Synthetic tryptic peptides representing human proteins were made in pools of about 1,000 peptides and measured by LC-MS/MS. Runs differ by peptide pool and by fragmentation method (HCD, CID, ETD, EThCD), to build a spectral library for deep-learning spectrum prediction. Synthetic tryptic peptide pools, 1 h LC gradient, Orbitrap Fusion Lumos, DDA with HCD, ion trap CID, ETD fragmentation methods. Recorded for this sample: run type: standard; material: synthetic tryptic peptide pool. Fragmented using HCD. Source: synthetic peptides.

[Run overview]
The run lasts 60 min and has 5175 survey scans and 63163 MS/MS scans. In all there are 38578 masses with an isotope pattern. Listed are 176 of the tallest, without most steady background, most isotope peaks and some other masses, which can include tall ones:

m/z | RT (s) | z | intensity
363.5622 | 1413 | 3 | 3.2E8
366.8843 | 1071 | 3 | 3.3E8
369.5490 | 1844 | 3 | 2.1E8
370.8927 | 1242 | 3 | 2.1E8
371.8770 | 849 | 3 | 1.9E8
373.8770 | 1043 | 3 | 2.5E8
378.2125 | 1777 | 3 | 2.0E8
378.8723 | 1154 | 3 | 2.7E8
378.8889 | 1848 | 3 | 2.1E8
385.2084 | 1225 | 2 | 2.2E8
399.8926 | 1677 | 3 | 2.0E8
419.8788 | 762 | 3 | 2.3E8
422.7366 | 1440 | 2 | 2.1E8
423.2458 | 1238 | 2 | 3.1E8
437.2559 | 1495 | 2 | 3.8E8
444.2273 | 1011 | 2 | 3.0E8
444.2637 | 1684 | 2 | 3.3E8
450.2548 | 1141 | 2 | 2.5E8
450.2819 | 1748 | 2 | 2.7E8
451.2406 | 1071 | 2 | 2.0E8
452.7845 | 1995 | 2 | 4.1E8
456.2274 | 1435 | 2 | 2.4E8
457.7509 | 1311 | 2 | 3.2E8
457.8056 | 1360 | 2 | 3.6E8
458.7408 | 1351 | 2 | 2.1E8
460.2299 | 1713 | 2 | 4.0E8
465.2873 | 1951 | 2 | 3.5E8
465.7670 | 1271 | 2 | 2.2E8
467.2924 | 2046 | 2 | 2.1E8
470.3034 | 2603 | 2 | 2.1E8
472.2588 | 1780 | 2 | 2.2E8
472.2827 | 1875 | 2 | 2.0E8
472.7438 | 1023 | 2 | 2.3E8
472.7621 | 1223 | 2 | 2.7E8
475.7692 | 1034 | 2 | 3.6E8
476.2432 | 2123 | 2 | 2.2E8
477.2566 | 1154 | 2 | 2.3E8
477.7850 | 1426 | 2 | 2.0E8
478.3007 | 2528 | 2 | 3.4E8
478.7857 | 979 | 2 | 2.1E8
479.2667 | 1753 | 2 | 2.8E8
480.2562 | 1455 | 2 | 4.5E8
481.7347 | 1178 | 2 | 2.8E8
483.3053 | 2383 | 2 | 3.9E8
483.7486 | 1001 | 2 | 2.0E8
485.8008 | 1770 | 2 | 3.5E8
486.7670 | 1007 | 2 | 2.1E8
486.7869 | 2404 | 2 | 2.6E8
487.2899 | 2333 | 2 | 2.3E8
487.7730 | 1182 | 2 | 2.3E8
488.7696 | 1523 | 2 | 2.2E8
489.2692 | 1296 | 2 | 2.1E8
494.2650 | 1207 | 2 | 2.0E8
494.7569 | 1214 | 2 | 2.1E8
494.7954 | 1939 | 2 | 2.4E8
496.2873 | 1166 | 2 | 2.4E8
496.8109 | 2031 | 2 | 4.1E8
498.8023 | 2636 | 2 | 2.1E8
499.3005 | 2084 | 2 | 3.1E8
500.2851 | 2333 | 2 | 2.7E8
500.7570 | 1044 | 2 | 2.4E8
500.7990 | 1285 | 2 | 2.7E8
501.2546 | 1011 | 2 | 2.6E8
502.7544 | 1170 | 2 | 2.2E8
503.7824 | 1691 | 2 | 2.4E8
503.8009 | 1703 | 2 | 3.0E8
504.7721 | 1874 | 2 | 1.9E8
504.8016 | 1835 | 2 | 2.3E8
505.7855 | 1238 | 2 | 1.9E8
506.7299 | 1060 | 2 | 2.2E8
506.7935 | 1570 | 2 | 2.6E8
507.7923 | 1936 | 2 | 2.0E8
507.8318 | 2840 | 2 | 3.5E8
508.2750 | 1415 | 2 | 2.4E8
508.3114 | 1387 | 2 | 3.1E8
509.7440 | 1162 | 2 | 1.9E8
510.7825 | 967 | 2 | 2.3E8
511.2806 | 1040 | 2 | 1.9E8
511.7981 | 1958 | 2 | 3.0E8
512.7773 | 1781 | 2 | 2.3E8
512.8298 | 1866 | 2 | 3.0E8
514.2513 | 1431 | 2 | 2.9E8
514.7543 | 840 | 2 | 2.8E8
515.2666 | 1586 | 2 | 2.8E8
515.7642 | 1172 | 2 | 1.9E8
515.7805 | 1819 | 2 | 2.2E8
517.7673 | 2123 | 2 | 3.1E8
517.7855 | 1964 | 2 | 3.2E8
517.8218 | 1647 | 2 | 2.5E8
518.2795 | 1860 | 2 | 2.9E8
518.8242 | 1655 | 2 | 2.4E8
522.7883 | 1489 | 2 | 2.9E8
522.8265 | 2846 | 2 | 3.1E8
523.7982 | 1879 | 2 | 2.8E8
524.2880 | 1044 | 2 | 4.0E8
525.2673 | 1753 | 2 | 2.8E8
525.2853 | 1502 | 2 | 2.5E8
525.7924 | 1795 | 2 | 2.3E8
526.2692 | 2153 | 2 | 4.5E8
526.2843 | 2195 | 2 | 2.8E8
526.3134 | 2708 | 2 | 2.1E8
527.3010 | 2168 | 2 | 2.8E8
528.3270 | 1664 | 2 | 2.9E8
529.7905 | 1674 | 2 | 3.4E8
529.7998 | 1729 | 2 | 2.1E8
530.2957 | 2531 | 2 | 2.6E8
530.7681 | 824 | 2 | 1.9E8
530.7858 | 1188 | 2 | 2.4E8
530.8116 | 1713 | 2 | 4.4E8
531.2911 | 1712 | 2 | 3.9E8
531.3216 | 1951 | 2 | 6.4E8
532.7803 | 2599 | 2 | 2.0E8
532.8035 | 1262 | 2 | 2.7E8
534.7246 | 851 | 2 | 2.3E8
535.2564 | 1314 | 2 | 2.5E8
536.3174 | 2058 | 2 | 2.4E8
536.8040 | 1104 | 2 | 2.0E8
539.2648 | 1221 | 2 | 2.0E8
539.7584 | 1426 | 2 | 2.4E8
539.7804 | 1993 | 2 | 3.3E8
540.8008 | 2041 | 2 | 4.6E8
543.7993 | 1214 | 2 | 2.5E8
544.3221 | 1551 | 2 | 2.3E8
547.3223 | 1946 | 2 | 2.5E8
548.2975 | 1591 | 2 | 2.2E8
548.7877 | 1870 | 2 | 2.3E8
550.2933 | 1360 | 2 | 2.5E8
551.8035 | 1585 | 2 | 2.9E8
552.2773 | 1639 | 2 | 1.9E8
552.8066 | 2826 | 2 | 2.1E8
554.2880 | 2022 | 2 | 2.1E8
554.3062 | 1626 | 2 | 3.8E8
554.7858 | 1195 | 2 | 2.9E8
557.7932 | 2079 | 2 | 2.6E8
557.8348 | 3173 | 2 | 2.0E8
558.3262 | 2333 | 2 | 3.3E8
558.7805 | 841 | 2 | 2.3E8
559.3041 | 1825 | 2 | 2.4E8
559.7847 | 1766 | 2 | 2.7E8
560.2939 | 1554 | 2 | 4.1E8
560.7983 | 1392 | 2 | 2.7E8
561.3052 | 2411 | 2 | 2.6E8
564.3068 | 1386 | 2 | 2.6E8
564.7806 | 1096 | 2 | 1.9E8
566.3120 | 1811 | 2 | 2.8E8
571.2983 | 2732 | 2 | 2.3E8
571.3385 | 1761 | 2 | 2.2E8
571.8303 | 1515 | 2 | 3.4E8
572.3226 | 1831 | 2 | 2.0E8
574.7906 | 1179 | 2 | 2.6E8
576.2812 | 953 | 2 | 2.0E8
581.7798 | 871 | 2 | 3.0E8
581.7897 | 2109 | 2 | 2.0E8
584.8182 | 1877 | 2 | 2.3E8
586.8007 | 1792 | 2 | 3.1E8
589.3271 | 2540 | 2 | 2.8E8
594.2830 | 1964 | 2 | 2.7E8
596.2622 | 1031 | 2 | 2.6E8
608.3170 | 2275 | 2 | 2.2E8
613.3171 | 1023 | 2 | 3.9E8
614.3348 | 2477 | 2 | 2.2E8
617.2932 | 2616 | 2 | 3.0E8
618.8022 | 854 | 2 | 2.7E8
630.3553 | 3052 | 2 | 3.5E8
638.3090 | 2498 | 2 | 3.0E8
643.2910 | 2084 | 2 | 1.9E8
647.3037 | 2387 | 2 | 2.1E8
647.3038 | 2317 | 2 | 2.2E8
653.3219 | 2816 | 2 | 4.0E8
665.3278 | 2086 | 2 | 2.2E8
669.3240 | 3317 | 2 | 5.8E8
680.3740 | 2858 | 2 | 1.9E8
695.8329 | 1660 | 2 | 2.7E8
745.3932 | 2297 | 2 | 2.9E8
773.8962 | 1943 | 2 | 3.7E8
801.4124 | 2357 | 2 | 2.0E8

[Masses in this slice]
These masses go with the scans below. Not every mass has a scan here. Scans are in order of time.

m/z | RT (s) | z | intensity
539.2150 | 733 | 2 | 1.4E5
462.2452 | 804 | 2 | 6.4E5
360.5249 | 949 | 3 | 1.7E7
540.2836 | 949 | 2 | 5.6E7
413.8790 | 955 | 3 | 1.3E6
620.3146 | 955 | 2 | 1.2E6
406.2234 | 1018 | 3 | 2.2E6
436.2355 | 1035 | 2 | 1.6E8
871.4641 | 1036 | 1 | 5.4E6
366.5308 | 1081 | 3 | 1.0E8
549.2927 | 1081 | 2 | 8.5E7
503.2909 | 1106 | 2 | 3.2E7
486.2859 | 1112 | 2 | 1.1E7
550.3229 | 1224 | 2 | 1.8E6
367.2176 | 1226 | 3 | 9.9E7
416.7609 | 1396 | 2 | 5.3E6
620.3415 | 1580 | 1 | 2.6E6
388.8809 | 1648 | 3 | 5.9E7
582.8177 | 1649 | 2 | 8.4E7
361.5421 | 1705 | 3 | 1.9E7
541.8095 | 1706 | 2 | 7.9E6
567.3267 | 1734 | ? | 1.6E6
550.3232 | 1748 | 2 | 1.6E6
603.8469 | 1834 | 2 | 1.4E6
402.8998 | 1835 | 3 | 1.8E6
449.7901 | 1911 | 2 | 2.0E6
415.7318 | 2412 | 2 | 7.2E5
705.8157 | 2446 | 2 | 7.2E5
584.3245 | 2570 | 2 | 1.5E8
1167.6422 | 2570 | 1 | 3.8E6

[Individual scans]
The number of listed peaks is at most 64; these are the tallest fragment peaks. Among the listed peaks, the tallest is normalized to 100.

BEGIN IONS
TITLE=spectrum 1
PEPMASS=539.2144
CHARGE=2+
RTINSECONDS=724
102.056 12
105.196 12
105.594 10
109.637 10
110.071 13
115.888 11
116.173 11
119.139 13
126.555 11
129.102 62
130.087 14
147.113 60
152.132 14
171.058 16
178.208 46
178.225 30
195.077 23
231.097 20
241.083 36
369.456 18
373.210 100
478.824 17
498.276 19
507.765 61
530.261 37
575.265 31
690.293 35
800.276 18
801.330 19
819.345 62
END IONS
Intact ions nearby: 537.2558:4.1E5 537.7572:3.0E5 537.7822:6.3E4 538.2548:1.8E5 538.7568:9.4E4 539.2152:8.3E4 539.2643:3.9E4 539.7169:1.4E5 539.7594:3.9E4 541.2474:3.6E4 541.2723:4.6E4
Ions assigned: y3 = 373.210, y7 = 819.345, y1-H2O = 129.102, y1 = 147.113, b2-H2O = 241.083, y6 = 690.293, y5 = 575.265, a2 = 231.097, y7-H2O = 801.330, y1-NH3 = 130.087, a1 = 102.056
Possible peptides:
  EEEDSDPEK (very likely)

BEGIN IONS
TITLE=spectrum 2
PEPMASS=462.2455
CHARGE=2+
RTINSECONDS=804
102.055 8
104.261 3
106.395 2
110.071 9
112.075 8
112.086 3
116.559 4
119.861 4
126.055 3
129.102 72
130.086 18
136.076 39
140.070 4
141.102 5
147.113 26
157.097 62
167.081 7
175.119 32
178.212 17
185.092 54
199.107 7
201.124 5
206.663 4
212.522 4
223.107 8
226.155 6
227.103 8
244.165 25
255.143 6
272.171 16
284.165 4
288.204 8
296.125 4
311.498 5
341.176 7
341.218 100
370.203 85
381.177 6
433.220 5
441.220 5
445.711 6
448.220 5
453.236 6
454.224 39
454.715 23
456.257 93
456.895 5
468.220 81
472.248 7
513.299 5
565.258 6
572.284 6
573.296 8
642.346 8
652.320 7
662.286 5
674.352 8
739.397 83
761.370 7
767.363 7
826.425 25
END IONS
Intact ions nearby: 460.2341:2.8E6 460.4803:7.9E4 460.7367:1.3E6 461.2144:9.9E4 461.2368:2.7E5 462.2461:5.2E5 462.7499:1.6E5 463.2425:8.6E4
Ions assigned: y4 = 456.257, b4 = 468.220, y1 = 175.119, y2 = 272.171, imm(H) = 110.071, y7 = 767.363, b6 = 652.320, p-H2O 2+ = 453.236, y2-NH3 = 255.143, imm(R-NH3) = 112.086
Possible peptides:
  RSHSPSPR (likely)

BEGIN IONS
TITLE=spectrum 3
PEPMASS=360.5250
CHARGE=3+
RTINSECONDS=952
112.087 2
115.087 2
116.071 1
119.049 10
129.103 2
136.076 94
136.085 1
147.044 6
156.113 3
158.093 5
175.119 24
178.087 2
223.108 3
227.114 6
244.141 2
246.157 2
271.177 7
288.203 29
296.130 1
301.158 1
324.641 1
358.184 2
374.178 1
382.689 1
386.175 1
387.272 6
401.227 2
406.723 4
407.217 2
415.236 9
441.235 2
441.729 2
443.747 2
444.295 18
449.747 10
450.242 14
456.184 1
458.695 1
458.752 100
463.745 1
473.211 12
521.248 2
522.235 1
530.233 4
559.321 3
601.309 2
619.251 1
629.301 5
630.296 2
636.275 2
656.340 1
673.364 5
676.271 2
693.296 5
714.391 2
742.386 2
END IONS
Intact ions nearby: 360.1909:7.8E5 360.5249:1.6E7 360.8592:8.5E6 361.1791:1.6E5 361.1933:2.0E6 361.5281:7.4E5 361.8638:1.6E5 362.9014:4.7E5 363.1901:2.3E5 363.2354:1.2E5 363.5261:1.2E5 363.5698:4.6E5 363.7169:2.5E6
Ions assigned: y8 2+ = 458.752, imm(Y) = 136.076, y2 = 288.203, y1 = 175.119, y4 = 444.295, y8-NH3 2+ = 450.242, int SRND = 473.211, y8-H2O 2+ = 449.747, y7 2+ = 415.236, y2-NH3 = 271.177, y3 = 387.272, y6 = 673.364, b6 = 693.296, y1-NH3 = 158.093, y7-NH3 2+ = 406.723, a2 = 223.108, y5 = 559.321, int SR = 244.141, b6-NH3 = 676.271, int SRN = 358.184, imm(R-NH3) = 112.087, b5 = 636.275, b4 = 521.248, int RND = 386.175, y6-NH3 = 656.340, b5-NH3 = 619.251
Possible peptides:
  YSRNDGVLR (near certain)

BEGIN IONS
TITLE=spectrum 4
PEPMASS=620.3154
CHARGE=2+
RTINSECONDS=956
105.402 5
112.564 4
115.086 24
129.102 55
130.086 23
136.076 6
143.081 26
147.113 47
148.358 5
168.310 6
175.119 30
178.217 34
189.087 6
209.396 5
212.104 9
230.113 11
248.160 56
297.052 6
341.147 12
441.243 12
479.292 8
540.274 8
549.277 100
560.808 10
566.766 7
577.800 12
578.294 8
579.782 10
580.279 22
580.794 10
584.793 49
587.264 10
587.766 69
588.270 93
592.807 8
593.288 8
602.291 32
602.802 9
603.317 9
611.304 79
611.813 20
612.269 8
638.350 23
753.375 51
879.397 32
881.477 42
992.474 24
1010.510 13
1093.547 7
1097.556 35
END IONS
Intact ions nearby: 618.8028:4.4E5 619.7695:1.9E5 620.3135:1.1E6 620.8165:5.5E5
Ions assigned: y9 2+ = 549.277, p-H2O 2+ = 611.304, y2 = 248.160, y1-H2O = 129.102, y6 = 753.375, y10 2+ = 584.793, y1 = 147.113, y7 = 881.477, y9 = 1097.556, b6 = 602.291, b8 = 879.397, b2 = 143.081, a2 = 115.086, b9 = 992.474, y5 = 638.350, y1-NH3 = 130.086, p-NH3 2+ = 611.813, y8 = 1010.510, y7 2+ = 441.243, b4-H2O = 341.147, b3 = 230.113, b3-H2O = 212.104, y9-H2O 2+ = 540.274, imm(Y) = 136.076
Possible peptides:
  AASEKDYNLTK (near certain)

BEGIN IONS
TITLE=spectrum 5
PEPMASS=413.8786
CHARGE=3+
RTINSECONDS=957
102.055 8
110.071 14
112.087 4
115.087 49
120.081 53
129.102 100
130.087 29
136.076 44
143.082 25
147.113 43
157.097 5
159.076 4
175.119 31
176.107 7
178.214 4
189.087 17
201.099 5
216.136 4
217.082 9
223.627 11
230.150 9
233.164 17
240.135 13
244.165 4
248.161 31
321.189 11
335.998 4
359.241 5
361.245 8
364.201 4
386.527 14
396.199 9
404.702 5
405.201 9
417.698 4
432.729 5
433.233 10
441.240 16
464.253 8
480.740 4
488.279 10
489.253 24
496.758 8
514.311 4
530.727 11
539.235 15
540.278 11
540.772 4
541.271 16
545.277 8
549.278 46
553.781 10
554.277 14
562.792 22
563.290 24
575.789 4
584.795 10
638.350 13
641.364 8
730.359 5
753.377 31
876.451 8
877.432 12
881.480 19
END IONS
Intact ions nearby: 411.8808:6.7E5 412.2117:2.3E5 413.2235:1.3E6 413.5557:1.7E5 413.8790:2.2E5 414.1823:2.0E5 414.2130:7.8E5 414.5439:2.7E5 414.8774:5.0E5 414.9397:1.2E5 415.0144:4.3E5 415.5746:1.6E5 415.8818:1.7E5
The same neutral mass as scan 4, at another charge and at about the same time. Recurring here: scan 4's y1, y2, y5, y6, y7, y7 2+, y9 2+ and y10 2+.
Ions assigned: y1-H2O = 129.102, a2 = 115.087, y9 2+ = 549.278, imm(Y) = 136.076, y1 = 147.113, y6 = 753.377, y2 = 248.161, y1-NH3 = 130.087, b2 = 143.082, y7 = 881.480, int SE-CO = 189.087, y7 2+ = 441.240, y5 = 638.350, y10 2+ = 584.795, y2-H2O = 230.150, int SE = 217.082, y8-H2O 2+ = 496.758, y3 = 361.245, imm(E) = 102.055, y7-NH3 2+ = 432.729, int AS = 159.076, y10-H2O 2+ = 575.789
Possible peptides:
  AASEKDYNLTK (near certain)

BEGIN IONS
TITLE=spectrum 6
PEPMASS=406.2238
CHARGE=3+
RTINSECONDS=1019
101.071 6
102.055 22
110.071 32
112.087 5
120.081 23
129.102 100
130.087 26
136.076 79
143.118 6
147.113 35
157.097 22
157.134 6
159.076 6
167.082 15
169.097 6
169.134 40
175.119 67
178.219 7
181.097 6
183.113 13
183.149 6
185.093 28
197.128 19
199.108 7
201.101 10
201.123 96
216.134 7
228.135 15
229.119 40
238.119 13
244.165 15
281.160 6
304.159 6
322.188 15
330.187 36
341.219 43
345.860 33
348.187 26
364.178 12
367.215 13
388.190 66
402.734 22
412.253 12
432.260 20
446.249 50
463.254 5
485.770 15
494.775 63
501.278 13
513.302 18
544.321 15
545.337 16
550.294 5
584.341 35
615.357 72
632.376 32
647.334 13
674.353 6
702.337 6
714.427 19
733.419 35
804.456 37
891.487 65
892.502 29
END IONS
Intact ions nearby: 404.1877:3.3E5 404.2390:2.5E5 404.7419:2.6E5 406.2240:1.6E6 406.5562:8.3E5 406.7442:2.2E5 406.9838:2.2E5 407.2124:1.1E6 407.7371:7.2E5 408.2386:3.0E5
Ions assigned: a2 = 201.123, y5-NH3 = 615.357, y1 = 175.119, y8 = 891.487, y9 2+ = 494.775, y8 2+ = 446.249, b2 = 229.119, y7 = 804.456, y9 3+ = 330.187, y6 = 733.419, y5 = 632.376, y8 iso1 = 892.502, int PS = 185.093, y7 2+ = 402.734, int PS-CO = 157.097, imm(E) = 102.055, y3 = 432.260, y4 = 545.337, y9-H2O 2+ = 485.770, int PS-H2O = 167.082, y6 2+ = 367.215, y2 = 304.159, int SA = 159.076, imm(R-NH3) = 112.087, y10-H2O 2+ = 550.294
Possible peptides:
  VEPSATSLKER (near certain)

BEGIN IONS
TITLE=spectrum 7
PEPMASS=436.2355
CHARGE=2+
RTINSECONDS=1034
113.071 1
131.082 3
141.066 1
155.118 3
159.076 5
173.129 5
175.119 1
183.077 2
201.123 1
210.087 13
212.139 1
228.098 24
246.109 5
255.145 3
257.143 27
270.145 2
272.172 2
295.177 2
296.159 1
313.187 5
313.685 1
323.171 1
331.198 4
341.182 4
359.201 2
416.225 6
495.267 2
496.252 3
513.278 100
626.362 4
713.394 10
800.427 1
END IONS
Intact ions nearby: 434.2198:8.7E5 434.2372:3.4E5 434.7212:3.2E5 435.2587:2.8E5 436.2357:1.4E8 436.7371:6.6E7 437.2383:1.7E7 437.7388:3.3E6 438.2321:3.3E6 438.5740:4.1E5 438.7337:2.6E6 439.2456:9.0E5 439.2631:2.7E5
Ions assigned: y5 2+ = 257.143, b3-H2O = 228.098, y7 = 713.394, y4 = 416.225, b3 = 246.109, b2 = 159.076, int SL-CO = 173.129, b4-H2O = 341.182, y6 = 626.362, y5-NH3 = 496.252, a2 = 131.082, y2-NH3 = 255.145, y2 = 272.172, y8 = 800.427, int SL = 201.123, y1 = 175.119, y6 2+ = 313.685, b2-H2O = 141.066
Possible peptides:
  ASSLPGSPR (near certain)

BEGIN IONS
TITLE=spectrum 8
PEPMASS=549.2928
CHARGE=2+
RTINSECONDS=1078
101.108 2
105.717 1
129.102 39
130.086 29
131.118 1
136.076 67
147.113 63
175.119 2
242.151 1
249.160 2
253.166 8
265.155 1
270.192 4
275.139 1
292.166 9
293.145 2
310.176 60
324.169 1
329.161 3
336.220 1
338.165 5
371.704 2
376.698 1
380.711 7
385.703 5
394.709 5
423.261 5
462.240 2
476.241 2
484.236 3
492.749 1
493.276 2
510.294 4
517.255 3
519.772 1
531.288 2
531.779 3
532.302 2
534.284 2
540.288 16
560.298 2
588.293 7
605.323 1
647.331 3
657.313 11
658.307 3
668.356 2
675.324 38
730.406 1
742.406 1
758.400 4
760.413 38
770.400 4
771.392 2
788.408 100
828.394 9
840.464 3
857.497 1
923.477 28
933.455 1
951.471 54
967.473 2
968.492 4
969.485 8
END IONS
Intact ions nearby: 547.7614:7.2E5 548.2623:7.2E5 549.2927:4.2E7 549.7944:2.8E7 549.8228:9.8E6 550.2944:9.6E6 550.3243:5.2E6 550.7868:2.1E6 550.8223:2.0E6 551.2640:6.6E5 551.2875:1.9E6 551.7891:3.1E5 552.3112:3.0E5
Ions assigned: b7 = 788.408, imm(Y) = 136.076, y1 = 147.113, y2 = 310.176, b8 = 951.471, y1-H2O = 129.102, a7 = 760.413, b6 = 675.324, y1-NH3 = 130.086, a8 = 923.477, p-H2O 2+ = 540.288, b6-H2O = 657.313, y2-H2O = 292.166, y7 = 828.394, b2-NH3 = 253.166, b5 = 588.293, b7 2+ = 394.709, y3 = 423.261, b7-H2O 2+ = 385.703, b6 2+ = 338.165, b7-H2O = 770.400, b2 = 270.192, y4 = 510.294, b6-H2O iso1 = 658.307, a6 = 647.331, b6-H2O 2+ = 329.161, b4 = 517.255, y8-NH3 2+ = 484.236, a5 = 560.298, b7-H2O iso1 = 771.392, y6 = 668.356, imm(K) = 101.108, y8-NH3 = 967.473, b8 2+ = 476.241, b8-H2O = 933.455, y8 2+ = 492.749
Possible peptides:
  LRC[+57.0215]SASLYK (near certain)

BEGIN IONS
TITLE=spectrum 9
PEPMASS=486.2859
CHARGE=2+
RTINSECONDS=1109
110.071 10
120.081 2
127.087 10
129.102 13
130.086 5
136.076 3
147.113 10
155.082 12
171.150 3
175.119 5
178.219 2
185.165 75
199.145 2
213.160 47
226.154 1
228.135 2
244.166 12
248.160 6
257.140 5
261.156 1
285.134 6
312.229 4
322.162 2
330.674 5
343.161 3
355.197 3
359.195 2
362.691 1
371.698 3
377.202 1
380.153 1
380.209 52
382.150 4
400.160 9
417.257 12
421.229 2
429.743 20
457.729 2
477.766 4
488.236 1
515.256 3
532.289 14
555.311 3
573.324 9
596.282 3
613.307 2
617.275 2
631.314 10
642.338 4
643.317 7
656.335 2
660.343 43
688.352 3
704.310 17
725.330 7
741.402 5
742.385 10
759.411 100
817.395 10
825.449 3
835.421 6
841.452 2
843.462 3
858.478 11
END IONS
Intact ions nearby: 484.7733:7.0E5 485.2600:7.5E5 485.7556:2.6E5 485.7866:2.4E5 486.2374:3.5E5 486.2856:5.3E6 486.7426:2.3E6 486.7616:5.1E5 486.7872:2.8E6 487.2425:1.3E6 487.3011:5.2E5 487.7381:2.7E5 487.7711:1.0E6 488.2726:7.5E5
Ions assigned: y6 = 759.411, a2 = 185.165, y6 2+ = 380.209, b2 = 213.160, y5 = 660.343, y7 2+ = 429.743, y4 = 532.289, y1-H2O = 129.102, y3 = 417.257, y7 = 858.478, y1 = 147.113, y6-NH3 = 742.385, y5-NH3 = 643.317, y6-H2O = 741.402, y1-NH3 = 130.086, y5 2+ = 330.674, y5-H2O = 642.338, b3 = 312.229, int VV-CO = 171.150, y6-NH3 2+ = 371.698, int VQD = 343.161, b5 = 555.311, y4-NH3 = 515.256, int VQ = 228.135, y5-NH3 2+ = 322.162, y7-NH3 = 841.452, y7-NH3 2+ = 421.229, int VV = 199.145, y2 = 261.156
Possible peptides:
  LVVQDRNK (near certain)

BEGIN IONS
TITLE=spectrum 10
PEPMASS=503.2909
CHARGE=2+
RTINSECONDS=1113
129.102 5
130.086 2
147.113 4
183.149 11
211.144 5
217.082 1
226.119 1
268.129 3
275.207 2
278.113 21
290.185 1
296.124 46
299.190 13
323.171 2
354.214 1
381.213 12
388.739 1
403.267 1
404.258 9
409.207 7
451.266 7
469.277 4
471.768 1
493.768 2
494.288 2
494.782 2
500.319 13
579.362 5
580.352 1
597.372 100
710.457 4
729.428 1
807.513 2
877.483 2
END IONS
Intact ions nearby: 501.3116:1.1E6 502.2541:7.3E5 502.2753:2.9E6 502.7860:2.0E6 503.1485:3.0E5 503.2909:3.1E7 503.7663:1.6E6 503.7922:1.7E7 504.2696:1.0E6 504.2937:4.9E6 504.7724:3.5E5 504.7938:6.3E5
Ions assigned: y5 = 597.372, b3 = 296.124, b3-H2O = 278.113, y5 2+ = 299.190, y4 = 500.319, a4 = 381.213, int PL-CO = 183.149, y7 2+ = 404.258, b4 = 409.207, int PPQK = 451.266, int PL = 211.144, y1-H2O = 129.102, y1 = 147.113, y6 = 710.457, a3 = 268.129, int PPQ = 323.171, p-H2O 2+ = 494.288, y2 = 275.207, p-NH3 2+ = 494.782, y7 = 807.513, y1-NH3 = 130.086, int PQ = 226.119, y3 = 403.267, int PQK = 354.214
Possible peptides:
  [-17.0265]-QSPLPPQKK (near certain)

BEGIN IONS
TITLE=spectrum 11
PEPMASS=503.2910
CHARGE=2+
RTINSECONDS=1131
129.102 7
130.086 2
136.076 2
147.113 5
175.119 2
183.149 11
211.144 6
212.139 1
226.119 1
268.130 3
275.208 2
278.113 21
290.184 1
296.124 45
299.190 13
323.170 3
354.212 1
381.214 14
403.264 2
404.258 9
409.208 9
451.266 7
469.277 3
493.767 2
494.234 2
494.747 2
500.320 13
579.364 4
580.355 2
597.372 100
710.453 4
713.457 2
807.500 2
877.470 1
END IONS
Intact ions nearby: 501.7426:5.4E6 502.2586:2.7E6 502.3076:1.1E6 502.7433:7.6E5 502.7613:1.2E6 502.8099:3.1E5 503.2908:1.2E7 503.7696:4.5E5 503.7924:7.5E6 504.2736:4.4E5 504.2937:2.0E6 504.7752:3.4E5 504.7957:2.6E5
The same precursor as scan 10 and at about the same time. The peaks in common include that scan's y1, y2, y3, y4, y5, y5 2+, y6 and y7 2+.
Ions assigned: y5 = 597.372, b3 = 296.124, b3-H2O = 278.113, a4 = 381.214, y4 = 500.320, y5 2+ = 299.190, int PL-CO = 183.149, y7 2+ = 404.258, b4 = 409.208, int PPQK = 451.266, y1-H2O = 129.102, int PL = 211.144, y1 = 147.113, y6 = 710.453, int PPQ = 323.170, a3 = 268.130, y2 = 275.208, y1-NH3 = 130.086, y3 = 403.264, int PQ = 226.119, int PQK = 354.212
Possible peptides:
  [-17.0265]-QSPLPPQKK (near certain)

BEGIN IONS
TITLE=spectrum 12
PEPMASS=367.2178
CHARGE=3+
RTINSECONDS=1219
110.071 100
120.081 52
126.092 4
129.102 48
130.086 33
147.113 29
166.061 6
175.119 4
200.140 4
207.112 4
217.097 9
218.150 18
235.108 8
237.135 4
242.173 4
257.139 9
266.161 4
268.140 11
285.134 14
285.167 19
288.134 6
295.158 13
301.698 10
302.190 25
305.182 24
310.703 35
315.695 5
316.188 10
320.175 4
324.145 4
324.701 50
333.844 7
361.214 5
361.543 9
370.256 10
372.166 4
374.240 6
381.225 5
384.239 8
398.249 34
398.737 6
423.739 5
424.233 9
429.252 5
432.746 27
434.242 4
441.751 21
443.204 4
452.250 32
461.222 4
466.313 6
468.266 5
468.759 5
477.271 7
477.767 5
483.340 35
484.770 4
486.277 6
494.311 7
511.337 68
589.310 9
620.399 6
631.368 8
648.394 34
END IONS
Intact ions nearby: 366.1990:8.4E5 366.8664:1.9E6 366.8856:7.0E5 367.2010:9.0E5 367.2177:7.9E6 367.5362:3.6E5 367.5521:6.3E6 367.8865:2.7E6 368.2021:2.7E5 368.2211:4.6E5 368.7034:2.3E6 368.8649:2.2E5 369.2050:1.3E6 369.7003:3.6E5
Ions assigned: imm(H) = 110.071, b4 = 511.337, imm(F) = 120.081, b5 2+ = 324.701, y1-H2O = 129.102, a4 = 483.340, b5 = 648.394, b3 = 398.249, y1-NH3 = 130.086, y4 = 452.250, y1 = 147.113, b7-H2O 2+ = 432.746, y3 = 305.182, b7 2+ = 441.751, b2 = 285.167, y2 = 218.150, int HF = 285.134, y5 2+ = 295.158, b2-NH3 = 268.140, b5-NH3 2+ = 316.188, a3 = 370.256, y5 = 589.310, p-NH3 3+ = 361.543, int HF-CO = 257.139, int FS-H2O = 217.097, b5-NH3 = 631.368, int FS = 235.108, b4-NH3 = 494.311, b8 2+ = 477.271, a5 = 620.399, b8 2+ iso1 = 477.767, b5-H2O 2+ = 315.695, b3-NH3 = 381.225, b8-H2O 2+ = 468.266, b8-NH3 2+ = 468.759, p-H2O 3+ = 361.214, y4-H2O = 434.242, y2-H2O = 200.140, int FS-CO = 207.112, int HFS = 372.166, int HFSA = 443.204
Possible peptides:
  QRLIHFSAK (near certain)

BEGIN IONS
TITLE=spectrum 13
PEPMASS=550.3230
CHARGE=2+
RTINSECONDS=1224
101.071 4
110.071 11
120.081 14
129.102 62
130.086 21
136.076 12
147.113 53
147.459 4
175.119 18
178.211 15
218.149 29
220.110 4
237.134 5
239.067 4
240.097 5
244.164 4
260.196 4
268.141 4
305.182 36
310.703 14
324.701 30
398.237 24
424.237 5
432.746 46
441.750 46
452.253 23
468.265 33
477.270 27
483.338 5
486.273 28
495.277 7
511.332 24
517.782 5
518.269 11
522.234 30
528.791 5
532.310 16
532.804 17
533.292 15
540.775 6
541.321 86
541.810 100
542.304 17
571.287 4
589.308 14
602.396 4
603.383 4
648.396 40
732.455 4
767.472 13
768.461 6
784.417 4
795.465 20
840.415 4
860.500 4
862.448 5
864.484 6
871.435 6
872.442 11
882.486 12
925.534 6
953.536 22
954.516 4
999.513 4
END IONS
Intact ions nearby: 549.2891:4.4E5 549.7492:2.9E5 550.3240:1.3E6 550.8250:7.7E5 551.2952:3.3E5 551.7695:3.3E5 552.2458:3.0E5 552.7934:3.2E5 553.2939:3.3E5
The same neutral mass as scan 12, in a different charge state and at about the same time. Recurring here: scan 12's b5 2+, b7 2+, b8 2+, y1, y2, y3, y4 and y5.
Ions assigned: p-NH3 2+ = 541.810, p-H2O 2+ = 541.321, y1-H2O = 129.102, y1 = 147.113, b7-H2O 2+ = 432.746, b7 2+ = 441.750, b5 = 648.396, y3 = 305.182, b8-H2O 2+ = 468.265, b5 2+ = 324.701, y2 = 218.149, b8 2+ = 477.270, b4 = 511.332, y4 = 452.253, b8 = 953.536, y1-NH3 = 130.086, b6 = 795.465, p-NH3 2+ iso1 = 542.304, imm(F) = 120.081, y5 = 589.308, a6 = 767.472, b7 = 882.486, imm(H) = 110.071, a8 = 925.534, b7-H2O = 864.484, a4 = 483.338, b2-NH3 = 268.141, y5-H2O = 571.287, a1 = 101.071
Possible peptides:
  QRLIHFSAK (near certain)

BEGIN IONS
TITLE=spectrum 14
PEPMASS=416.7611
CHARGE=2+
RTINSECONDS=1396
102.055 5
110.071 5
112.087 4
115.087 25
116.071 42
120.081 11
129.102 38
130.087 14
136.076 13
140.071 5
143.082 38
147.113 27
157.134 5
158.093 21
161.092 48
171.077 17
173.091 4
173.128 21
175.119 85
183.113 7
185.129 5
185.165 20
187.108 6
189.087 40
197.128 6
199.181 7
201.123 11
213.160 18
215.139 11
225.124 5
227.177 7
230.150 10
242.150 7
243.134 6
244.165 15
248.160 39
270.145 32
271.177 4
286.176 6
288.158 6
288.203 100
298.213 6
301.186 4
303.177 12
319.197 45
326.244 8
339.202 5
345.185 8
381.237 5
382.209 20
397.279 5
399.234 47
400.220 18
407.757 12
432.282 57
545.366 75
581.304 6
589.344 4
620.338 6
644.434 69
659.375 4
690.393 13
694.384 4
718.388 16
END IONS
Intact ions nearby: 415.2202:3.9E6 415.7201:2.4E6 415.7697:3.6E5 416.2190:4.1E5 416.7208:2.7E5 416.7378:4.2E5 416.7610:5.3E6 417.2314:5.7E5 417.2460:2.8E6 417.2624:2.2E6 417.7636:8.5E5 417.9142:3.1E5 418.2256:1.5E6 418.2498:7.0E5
Ions assigned: y5 = 545.366, y6 = 644.434, y4 = 432.282, a2 = 161.092, y3 = 319.197, b2 = 189.087, y2 = 248.160, y1-H2O = 129.102, b3-H2O = 270.145, y1 = 147.113, b2-H2O = 171.077, y1-NH3 = 130.087, p-H2O 2+ = 407.757, y2-H2O = 230.150, int VII = 326.244, int IAT = 286.176, int IIA = 298.213, b3 = 288.158, int VIIA = 397.279, y3-H2O = 301.186
Possible peptides:
  STVIIATK (near certain)

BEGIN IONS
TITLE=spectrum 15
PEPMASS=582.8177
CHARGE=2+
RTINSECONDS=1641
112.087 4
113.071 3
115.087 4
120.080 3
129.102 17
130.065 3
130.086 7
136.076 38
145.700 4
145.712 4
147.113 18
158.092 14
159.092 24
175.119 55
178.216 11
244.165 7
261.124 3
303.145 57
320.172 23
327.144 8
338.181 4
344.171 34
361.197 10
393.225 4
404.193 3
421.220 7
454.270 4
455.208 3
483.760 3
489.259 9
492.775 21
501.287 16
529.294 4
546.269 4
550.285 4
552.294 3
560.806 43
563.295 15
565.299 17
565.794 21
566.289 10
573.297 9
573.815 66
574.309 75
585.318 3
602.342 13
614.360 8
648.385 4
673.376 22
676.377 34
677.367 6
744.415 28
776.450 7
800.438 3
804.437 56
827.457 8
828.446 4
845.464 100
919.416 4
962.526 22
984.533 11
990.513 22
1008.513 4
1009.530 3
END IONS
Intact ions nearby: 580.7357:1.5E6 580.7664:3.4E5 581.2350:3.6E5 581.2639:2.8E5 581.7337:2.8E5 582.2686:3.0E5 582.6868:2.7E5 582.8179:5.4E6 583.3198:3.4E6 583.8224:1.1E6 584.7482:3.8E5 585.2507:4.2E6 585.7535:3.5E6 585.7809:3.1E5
Ions assigned: y7 = 845.464, p-NH3 2+ = 574.309, p-H2O 2+ = 573.815, b2-NH3 = 303.145, b7 = 804.437, y1 = 175.119, imm(Y) = 136.076, y2-NH3 = 344.171, b6 = 676.377, y6 = 744.415, imm(W) = 159.092, b2 = 320.172, b8 = 990.513, y5 = 673.376, a8 = 962.526, y8-NH3 2+ = 492.775, y8 2+ = 501.287, b5 = 563.295, y1-NH3 = 158.092, y4 = 602.342, y8-NH3 = 984.533, y2 = 361.197, y3 = 489.259, y7-H2O = 827.457, a7 = 776.450, b3 = 421.220, imm(R-NH3) = 112.087, a6 = 648.385, a3 = 393.225, y7-NH3 = 828.446, b5-NH3 = 546.269, b3-NH3 = 404.193, y4-NH3 = 585.318
Possible peptides:
  YRTAALQWR (near certain)

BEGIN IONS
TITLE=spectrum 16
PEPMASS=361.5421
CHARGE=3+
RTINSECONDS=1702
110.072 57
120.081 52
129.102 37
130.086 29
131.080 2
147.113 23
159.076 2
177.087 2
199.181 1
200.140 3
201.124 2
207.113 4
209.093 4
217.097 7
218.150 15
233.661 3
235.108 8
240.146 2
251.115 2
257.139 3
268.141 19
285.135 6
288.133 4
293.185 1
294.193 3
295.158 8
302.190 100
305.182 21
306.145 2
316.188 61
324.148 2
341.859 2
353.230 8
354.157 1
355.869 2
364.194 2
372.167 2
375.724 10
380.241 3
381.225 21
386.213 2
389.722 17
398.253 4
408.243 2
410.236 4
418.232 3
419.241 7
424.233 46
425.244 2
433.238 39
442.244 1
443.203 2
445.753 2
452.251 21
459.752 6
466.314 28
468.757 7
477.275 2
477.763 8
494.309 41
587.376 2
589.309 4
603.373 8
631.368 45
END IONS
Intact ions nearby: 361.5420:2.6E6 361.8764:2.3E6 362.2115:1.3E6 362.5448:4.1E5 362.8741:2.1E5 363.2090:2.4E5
Against scan 13, the neutral mass is about 17.03 Da lighter. Recurring here: that scan's y1, y2, y3, y4 and y5. Moved by the same mass, divided by the ion's charge: that scan's b4 to 494.309, b5 to 631.368, b5 2+ to 316.188, b7 2+ to 433.238, b8 2+ to 468.757.
Ions assigned: b5 2+ = 316.188, imm(H) = 110.072, imm(F) = 120.081, b7-H2O 2+ = 424.233, b5 = 631.368, b4 = 494.309, b7 2+ = 433.238, y1-H2O = 129.102, y1-NH3 = 130.086, a4 = 466.314, y1 = 147.113, y4 = 452.251, b3 = 381.225, y3 = 305.182, b2 = 268.141, b6 2+ = 389.722, y2 = 218.150, y5 2+ = 295.158, a3 = 353.230, a5 = 603.373, int FS = 235.108, b8 2+ = 468.757, int FS-H2O = 217.097, int HF = 285.135, b8-H2O 2+ = 459.752, int FSA-H2O = 288.133, y5 = 589.309, int FS-CO = 207.113, y2-H2O = 200.140, int HF-CO = 257.139, int HFS = 372.167, a2 = 240.146, int HFSA = 443.203, int FSA = 306.145, int SA = 159.076, y7 2+ = 408.243, b2-NH3 = 251.115, y2-NH3 = 201.124, int SA-CO = 131.080, p-NH3 3+ = 355.869, int HFS-H2O = 354.157
Possible peptides:
  [-17.0265]-QRLIHFSAK (near certain)

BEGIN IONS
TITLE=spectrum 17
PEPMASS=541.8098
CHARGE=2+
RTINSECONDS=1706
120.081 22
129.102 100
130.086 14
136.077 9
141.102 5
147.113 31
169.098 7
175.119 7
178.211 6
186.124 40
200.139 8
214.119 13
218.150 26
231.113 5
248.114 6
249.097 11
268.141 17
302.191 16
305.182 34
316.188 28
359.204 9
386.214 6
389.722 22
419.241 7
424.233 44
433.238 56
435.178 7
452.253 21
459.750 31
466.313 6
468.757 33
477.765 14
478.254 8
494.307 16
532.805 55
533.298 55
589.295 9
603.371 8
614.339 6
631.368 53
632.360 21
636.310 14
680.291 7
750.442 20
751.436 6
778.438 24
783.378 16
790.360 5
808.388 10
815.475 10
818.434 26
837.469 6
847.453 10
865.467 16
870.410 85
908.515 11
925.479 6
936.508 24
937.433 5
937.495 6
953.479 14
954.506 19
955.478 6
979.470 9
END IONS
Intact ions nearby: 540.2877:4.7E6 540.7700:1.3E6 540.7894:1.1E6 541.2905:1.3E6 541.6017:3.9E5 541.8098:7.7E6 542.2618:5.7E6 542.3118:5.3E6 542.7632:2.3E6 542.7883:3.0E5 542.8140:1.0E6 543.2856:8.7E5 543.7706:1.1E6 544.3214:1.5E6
Same neutral mass as scan 16, at another charge and at about the same time. Shared peaks include that scan's b5 2+, b6 2+, b7 2+, b8 2+, y1, y2, y3 and y4.
Ions assigned: y1-H2O = 129.102, b7 2+ = 433.238, p-NH3 2+ = 533.298, p-H2O 2+ = 532.805, b5 = 631.368, b7-H2O 2+ = 424.233, y3 = 305.182, b8 2+ = 468.757, y1 = 147.113, b8-H2O 2+ = 459.750, b5 2+ = 316.188, y2 = 218.150, b6 = 778.438, b8 = 936.508, imm(F) = 120.081, b6 2+ = 389.722, y4 = 452.253, b5 iso1 = 632.360, a6 = 750.442, b2 = 268.141, b7 = 865.467, b4 = 494.307, y1-NH3 = 130.086, a8 = 908.515, y7 = 815.475, b7-H2O = 847.453, y2-H2O = 200.139, a5 = 603.371, a7 = 837.469, a4 = 466.313, b5-NH3 = 614.339, a6 iso1 = 751.436
Possible peptides:
  [-17.0265]-QRLIHFSAK (near certain)

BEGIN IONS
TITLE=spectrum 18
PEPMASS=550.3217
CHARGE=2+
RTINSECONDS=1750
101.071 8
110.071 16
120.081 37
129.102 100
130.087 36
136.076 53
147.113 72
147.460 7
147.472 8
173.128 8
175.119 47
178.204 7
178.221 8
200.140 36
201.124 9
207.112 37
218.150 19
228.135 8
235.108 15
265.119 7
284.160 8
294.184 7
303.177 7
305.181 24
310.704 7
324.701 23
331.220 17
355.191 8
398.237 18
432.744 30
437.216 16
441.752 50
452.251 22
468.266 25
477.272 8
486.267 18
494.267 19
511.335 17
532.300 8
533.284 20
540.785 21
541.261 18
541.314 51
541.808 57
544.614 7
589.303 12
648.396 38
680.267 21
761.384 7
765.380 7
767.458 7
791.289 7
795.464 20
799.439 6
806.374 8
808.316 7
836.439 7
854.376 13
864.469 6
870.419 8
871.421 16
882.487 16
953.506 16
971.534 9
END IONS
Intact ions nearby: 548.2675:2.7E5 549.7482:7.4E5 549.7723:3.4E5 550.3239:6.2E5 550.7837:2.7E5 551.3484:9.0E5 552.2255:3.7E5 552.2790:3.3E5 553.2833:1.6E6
Same precursor as scan 13, but 9 min later. The peaks in common include that scan's b7, b7 2+, b8 2+, y1, y2, y3, y4 and y5.
Ions assigned: y1-H2O = 129.102, y1 = 147.113, p-NH3 2+ = 541.808, p-H2O 2+ = 541.314, b7 2+ = 441.752, b5 = 648.396, imm(F) = 120.081, int FS-CO = 207.112, y1-NH3 = 130.087, y2-H2O = 200.140, b7-H2O 2+ = 432.744, b8-H2O 2+ = 468.266, y3 = 305.181, b5 2+ = 324.701, y4 = 452.251, b6 = 795.464, y2 = 218.150, b4 = 511.335, imm(H) = 110.071, b7 = 882.487, int FS = 235.108, y5 = 589.303, y2-NH3 = 201.124, a1 = 101.071, b8 2+ = 477.272, a6 = 767.458
Possible peptides:
  QRLIHFSAK (near certain)

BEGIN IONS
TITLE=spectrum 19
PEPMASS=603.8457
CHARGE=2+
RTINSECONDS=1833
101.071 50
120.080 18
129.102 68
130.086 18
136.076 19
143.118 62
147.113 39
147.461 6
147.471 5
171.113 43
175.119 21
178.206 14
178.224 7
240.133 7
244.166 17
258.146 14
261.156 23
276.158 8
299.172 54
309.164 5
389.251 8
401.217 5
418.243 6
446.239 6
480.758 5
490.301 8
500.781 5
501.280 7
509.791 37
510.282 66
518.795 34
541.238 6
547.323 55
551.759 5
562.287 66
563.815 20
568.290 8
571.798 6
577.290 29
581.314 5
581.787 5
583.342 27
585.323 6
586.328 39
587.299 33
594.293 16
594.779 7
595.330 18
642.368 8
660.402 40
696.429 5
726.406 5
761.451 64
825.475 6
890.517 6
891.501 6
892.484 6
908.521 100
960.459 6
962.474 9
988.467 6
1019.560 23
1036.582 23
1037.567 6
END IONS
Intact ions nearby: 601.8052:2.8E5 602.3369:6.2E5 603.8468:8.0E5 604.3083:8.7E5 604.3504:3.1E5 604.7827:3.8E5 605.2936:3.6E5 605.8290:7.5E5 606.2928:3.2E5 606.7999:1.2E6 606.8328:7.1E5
Ions assigned: y8 = 908.521, y1-H2O = 129.102, y9-NH3 2+ = 510.282, y7 = 761.451, a2 = 143.118, y5 = 547.323, b3 = 299.172, imm(Q) = 101.071, b2 = 171.113, y6 = 660.402, y1 = 147.113, y9-H2O 2+ = 509.791, y9 2+ = 518.795, y9 = 1036.582, y2 = 261.156, y9-NH3 = 1019.560, imm(F) = 120.080, p-NH3 2+ = 595.330, y1-NH3 = 130.086, b6-H2O = 642.368, y4 = 490.301, y3 = 389.251, y8-H2O = 890.517, a4 = 418.243, y8-NH3 = 891.501, b4 = 446.239, int GTKN = 401.217
Possible peptides:
  GLQFTLGTKNK (near certain)

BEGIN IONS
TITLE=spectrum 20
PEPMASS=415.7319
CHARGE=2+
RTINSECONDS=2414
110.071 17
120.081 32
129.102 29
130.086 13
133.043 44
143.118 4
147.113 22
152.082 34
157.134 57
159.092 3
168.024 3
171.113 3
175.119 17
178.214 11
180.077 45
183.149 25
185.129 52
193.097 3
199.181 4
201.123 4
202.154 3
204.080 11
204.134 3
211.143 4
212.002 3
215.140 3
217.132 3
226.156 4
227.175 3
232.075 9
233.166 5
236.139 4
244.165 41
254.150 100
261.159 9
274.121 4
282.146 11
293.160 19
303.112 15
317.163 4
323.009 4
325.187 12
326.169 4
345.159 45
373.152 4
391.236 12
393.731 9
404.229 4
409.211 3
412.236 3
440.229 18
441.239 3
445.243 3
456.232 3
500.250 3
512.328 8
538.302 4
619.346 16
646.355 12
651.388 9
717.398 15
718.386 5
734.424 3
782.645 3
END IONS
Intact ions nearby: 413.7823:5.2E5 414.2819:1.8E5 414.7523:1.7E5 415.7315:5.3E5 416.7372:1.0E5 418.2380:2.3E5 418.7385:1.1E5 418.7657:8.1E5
Ions assigned: no assignments
Possible peptides: no reliable match

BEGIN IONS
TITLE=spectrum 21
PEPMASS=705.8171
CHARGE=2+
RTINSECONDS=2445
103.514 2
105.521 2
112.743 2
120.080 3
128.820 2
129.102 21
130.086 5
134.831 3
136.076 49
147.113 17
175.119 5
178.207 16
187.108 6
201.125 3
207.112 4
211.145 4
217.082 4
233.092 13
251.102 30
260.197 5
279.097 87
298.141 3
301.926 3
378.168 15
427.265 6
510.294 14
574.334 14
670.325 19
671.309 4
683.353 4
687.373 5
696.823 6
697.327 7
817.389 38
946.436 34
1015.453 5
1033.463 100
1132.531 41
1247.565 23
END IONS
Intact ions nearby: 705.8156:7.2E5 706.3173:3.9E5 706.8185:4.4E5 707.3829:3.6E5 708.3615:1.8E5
Ions assigned: y8 = 1033.463, b2 = 279.097, imm(Y) = 136.076, y9 = 1132.531, y6 = 817.389, y7 = 946.436, a2 = 251.102, y10 = 1247.565, y1-H2O = 129.102, y5 = 670.325, y1 = 147.113, b3 = 378.168, y4 = 510.294, int VS = 187.108, y2 = 260.197, y1-NH3 = 130.086, y8-H2O = 1015.453, int SE = 217.082, imm(F) = 120.080
Possible peptides:
  YDVSEFC[+57.0215]SYIK (near certain)

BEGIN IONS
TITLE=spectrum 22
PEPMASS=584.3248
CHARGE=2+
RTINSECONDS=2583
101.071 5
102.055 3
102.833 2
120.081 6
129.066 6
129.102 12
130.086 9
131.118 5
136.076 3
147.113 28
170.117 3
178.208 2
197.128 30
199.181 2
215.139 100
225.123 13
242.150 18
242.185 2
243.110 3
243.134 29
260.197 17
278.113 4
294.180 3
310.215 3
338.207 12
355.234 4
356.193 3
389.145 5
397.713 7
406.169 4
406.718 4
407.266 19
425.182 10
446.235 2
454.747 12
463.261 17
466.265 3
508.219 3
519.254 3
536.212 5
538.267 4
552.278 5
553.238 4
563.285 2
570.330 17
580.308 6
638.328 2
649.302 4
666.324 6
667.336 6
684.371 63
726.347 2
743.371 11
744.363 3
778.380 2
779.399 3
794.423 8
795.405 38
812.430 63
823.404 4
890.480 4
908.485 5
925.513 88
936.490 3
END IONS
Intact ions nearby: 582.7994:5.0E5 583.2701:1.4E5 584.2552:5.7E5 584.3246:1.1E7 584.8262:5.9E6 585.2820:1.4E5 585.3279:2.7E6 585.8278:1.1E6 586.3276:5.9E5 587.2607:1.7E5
Ions assigned: a2 = 215.139, y7 = 925.513, y6 = 812.430, y5 = 684.371, y6-NH3 = 795.405, b2 = 243.134, y1 = 147.113, y3 = 407.266, int LQ = 242.150, y2 = 260.197, y7 2+ = 463.261, y4 = 570.330, b2-H2O = 225.123, b3-H2O = 338.207, y7-NH3 2+ = 454.747, y1-H2O = 129.102, b6-H2O = 743.371, int NYF = 425.182, y1-NH3 = 130.086, imm(F) = 120.081, b5-H2O = 580.308, imm(Q) = 101.071, int ILQ = 355.234, int NY = 278.113, int NYFL = 538.267, int QNY = 406.169, int QNYF = 553.238, y6 2+ = 406.718, b6-NH3 = 744.363, a1 = 102.055, int LQN = 356.193, int QN = 243.110, imm(Y) = 136.076, int LQNY = 519.254, b4-H2O = 466.265, y2-H2O = 242.185
Possible peptides:
  EILQNYFLK (near certain)

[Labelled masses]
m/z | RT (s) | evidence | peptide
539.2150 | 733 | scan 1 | EEEDSDPEK
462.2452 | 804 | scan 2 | RSHSPSPR (uncertain)
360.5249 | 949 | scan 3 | YSRNDGVLR
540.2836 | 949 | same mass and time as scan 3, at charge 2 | YSRNDGVLR
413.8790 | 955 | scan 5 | AASEKDYNLTK
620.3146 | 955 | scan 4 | AASEKDYNLTK
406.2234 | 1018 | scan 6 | VEPSATSLKER
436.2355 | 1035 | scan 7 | ASSLPGSPR
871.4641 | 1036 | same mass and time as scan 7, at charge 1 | ASSLPGSPR
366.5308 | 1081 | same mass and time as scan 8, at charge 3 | LRC[+57.0215]SASLYK
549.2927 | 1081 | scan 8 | LRC[+57.0215]SASLYK
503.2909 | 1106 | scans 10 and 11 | [-17.0265]-QSPLPPQKK
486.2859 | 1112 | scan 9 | LVVQDRNK
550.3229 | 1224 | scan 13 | QRLIHFSAK
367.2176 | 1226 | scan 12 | QRLIHFSAK
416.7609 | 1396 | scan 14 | STVIIATK
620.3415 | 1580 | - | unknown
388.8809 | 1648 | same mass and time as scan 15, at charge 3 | YRTAALQWR
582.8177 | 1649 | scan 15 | YRTAALQWR
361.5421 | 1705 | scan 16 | [-17.0265]-QRLIHFSAK
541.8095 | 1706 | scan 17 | [-17.0265]-QRLIHFSAK
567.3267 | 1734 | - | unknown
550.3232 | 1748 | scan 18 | QRLIHFSAK
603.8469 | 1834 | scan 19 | GLQFTLGTKNK
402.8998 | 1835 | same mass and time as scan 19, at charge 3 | GLQFTLGTKNK
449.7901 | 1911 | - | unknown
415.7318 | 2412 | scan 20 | unknown
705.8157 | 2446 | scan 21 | YDVSEFC[+57.0215]SYIK
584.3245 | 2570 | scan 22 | EILQNYFLK
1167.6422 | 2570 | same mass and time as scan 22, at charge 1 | EILQNYFLK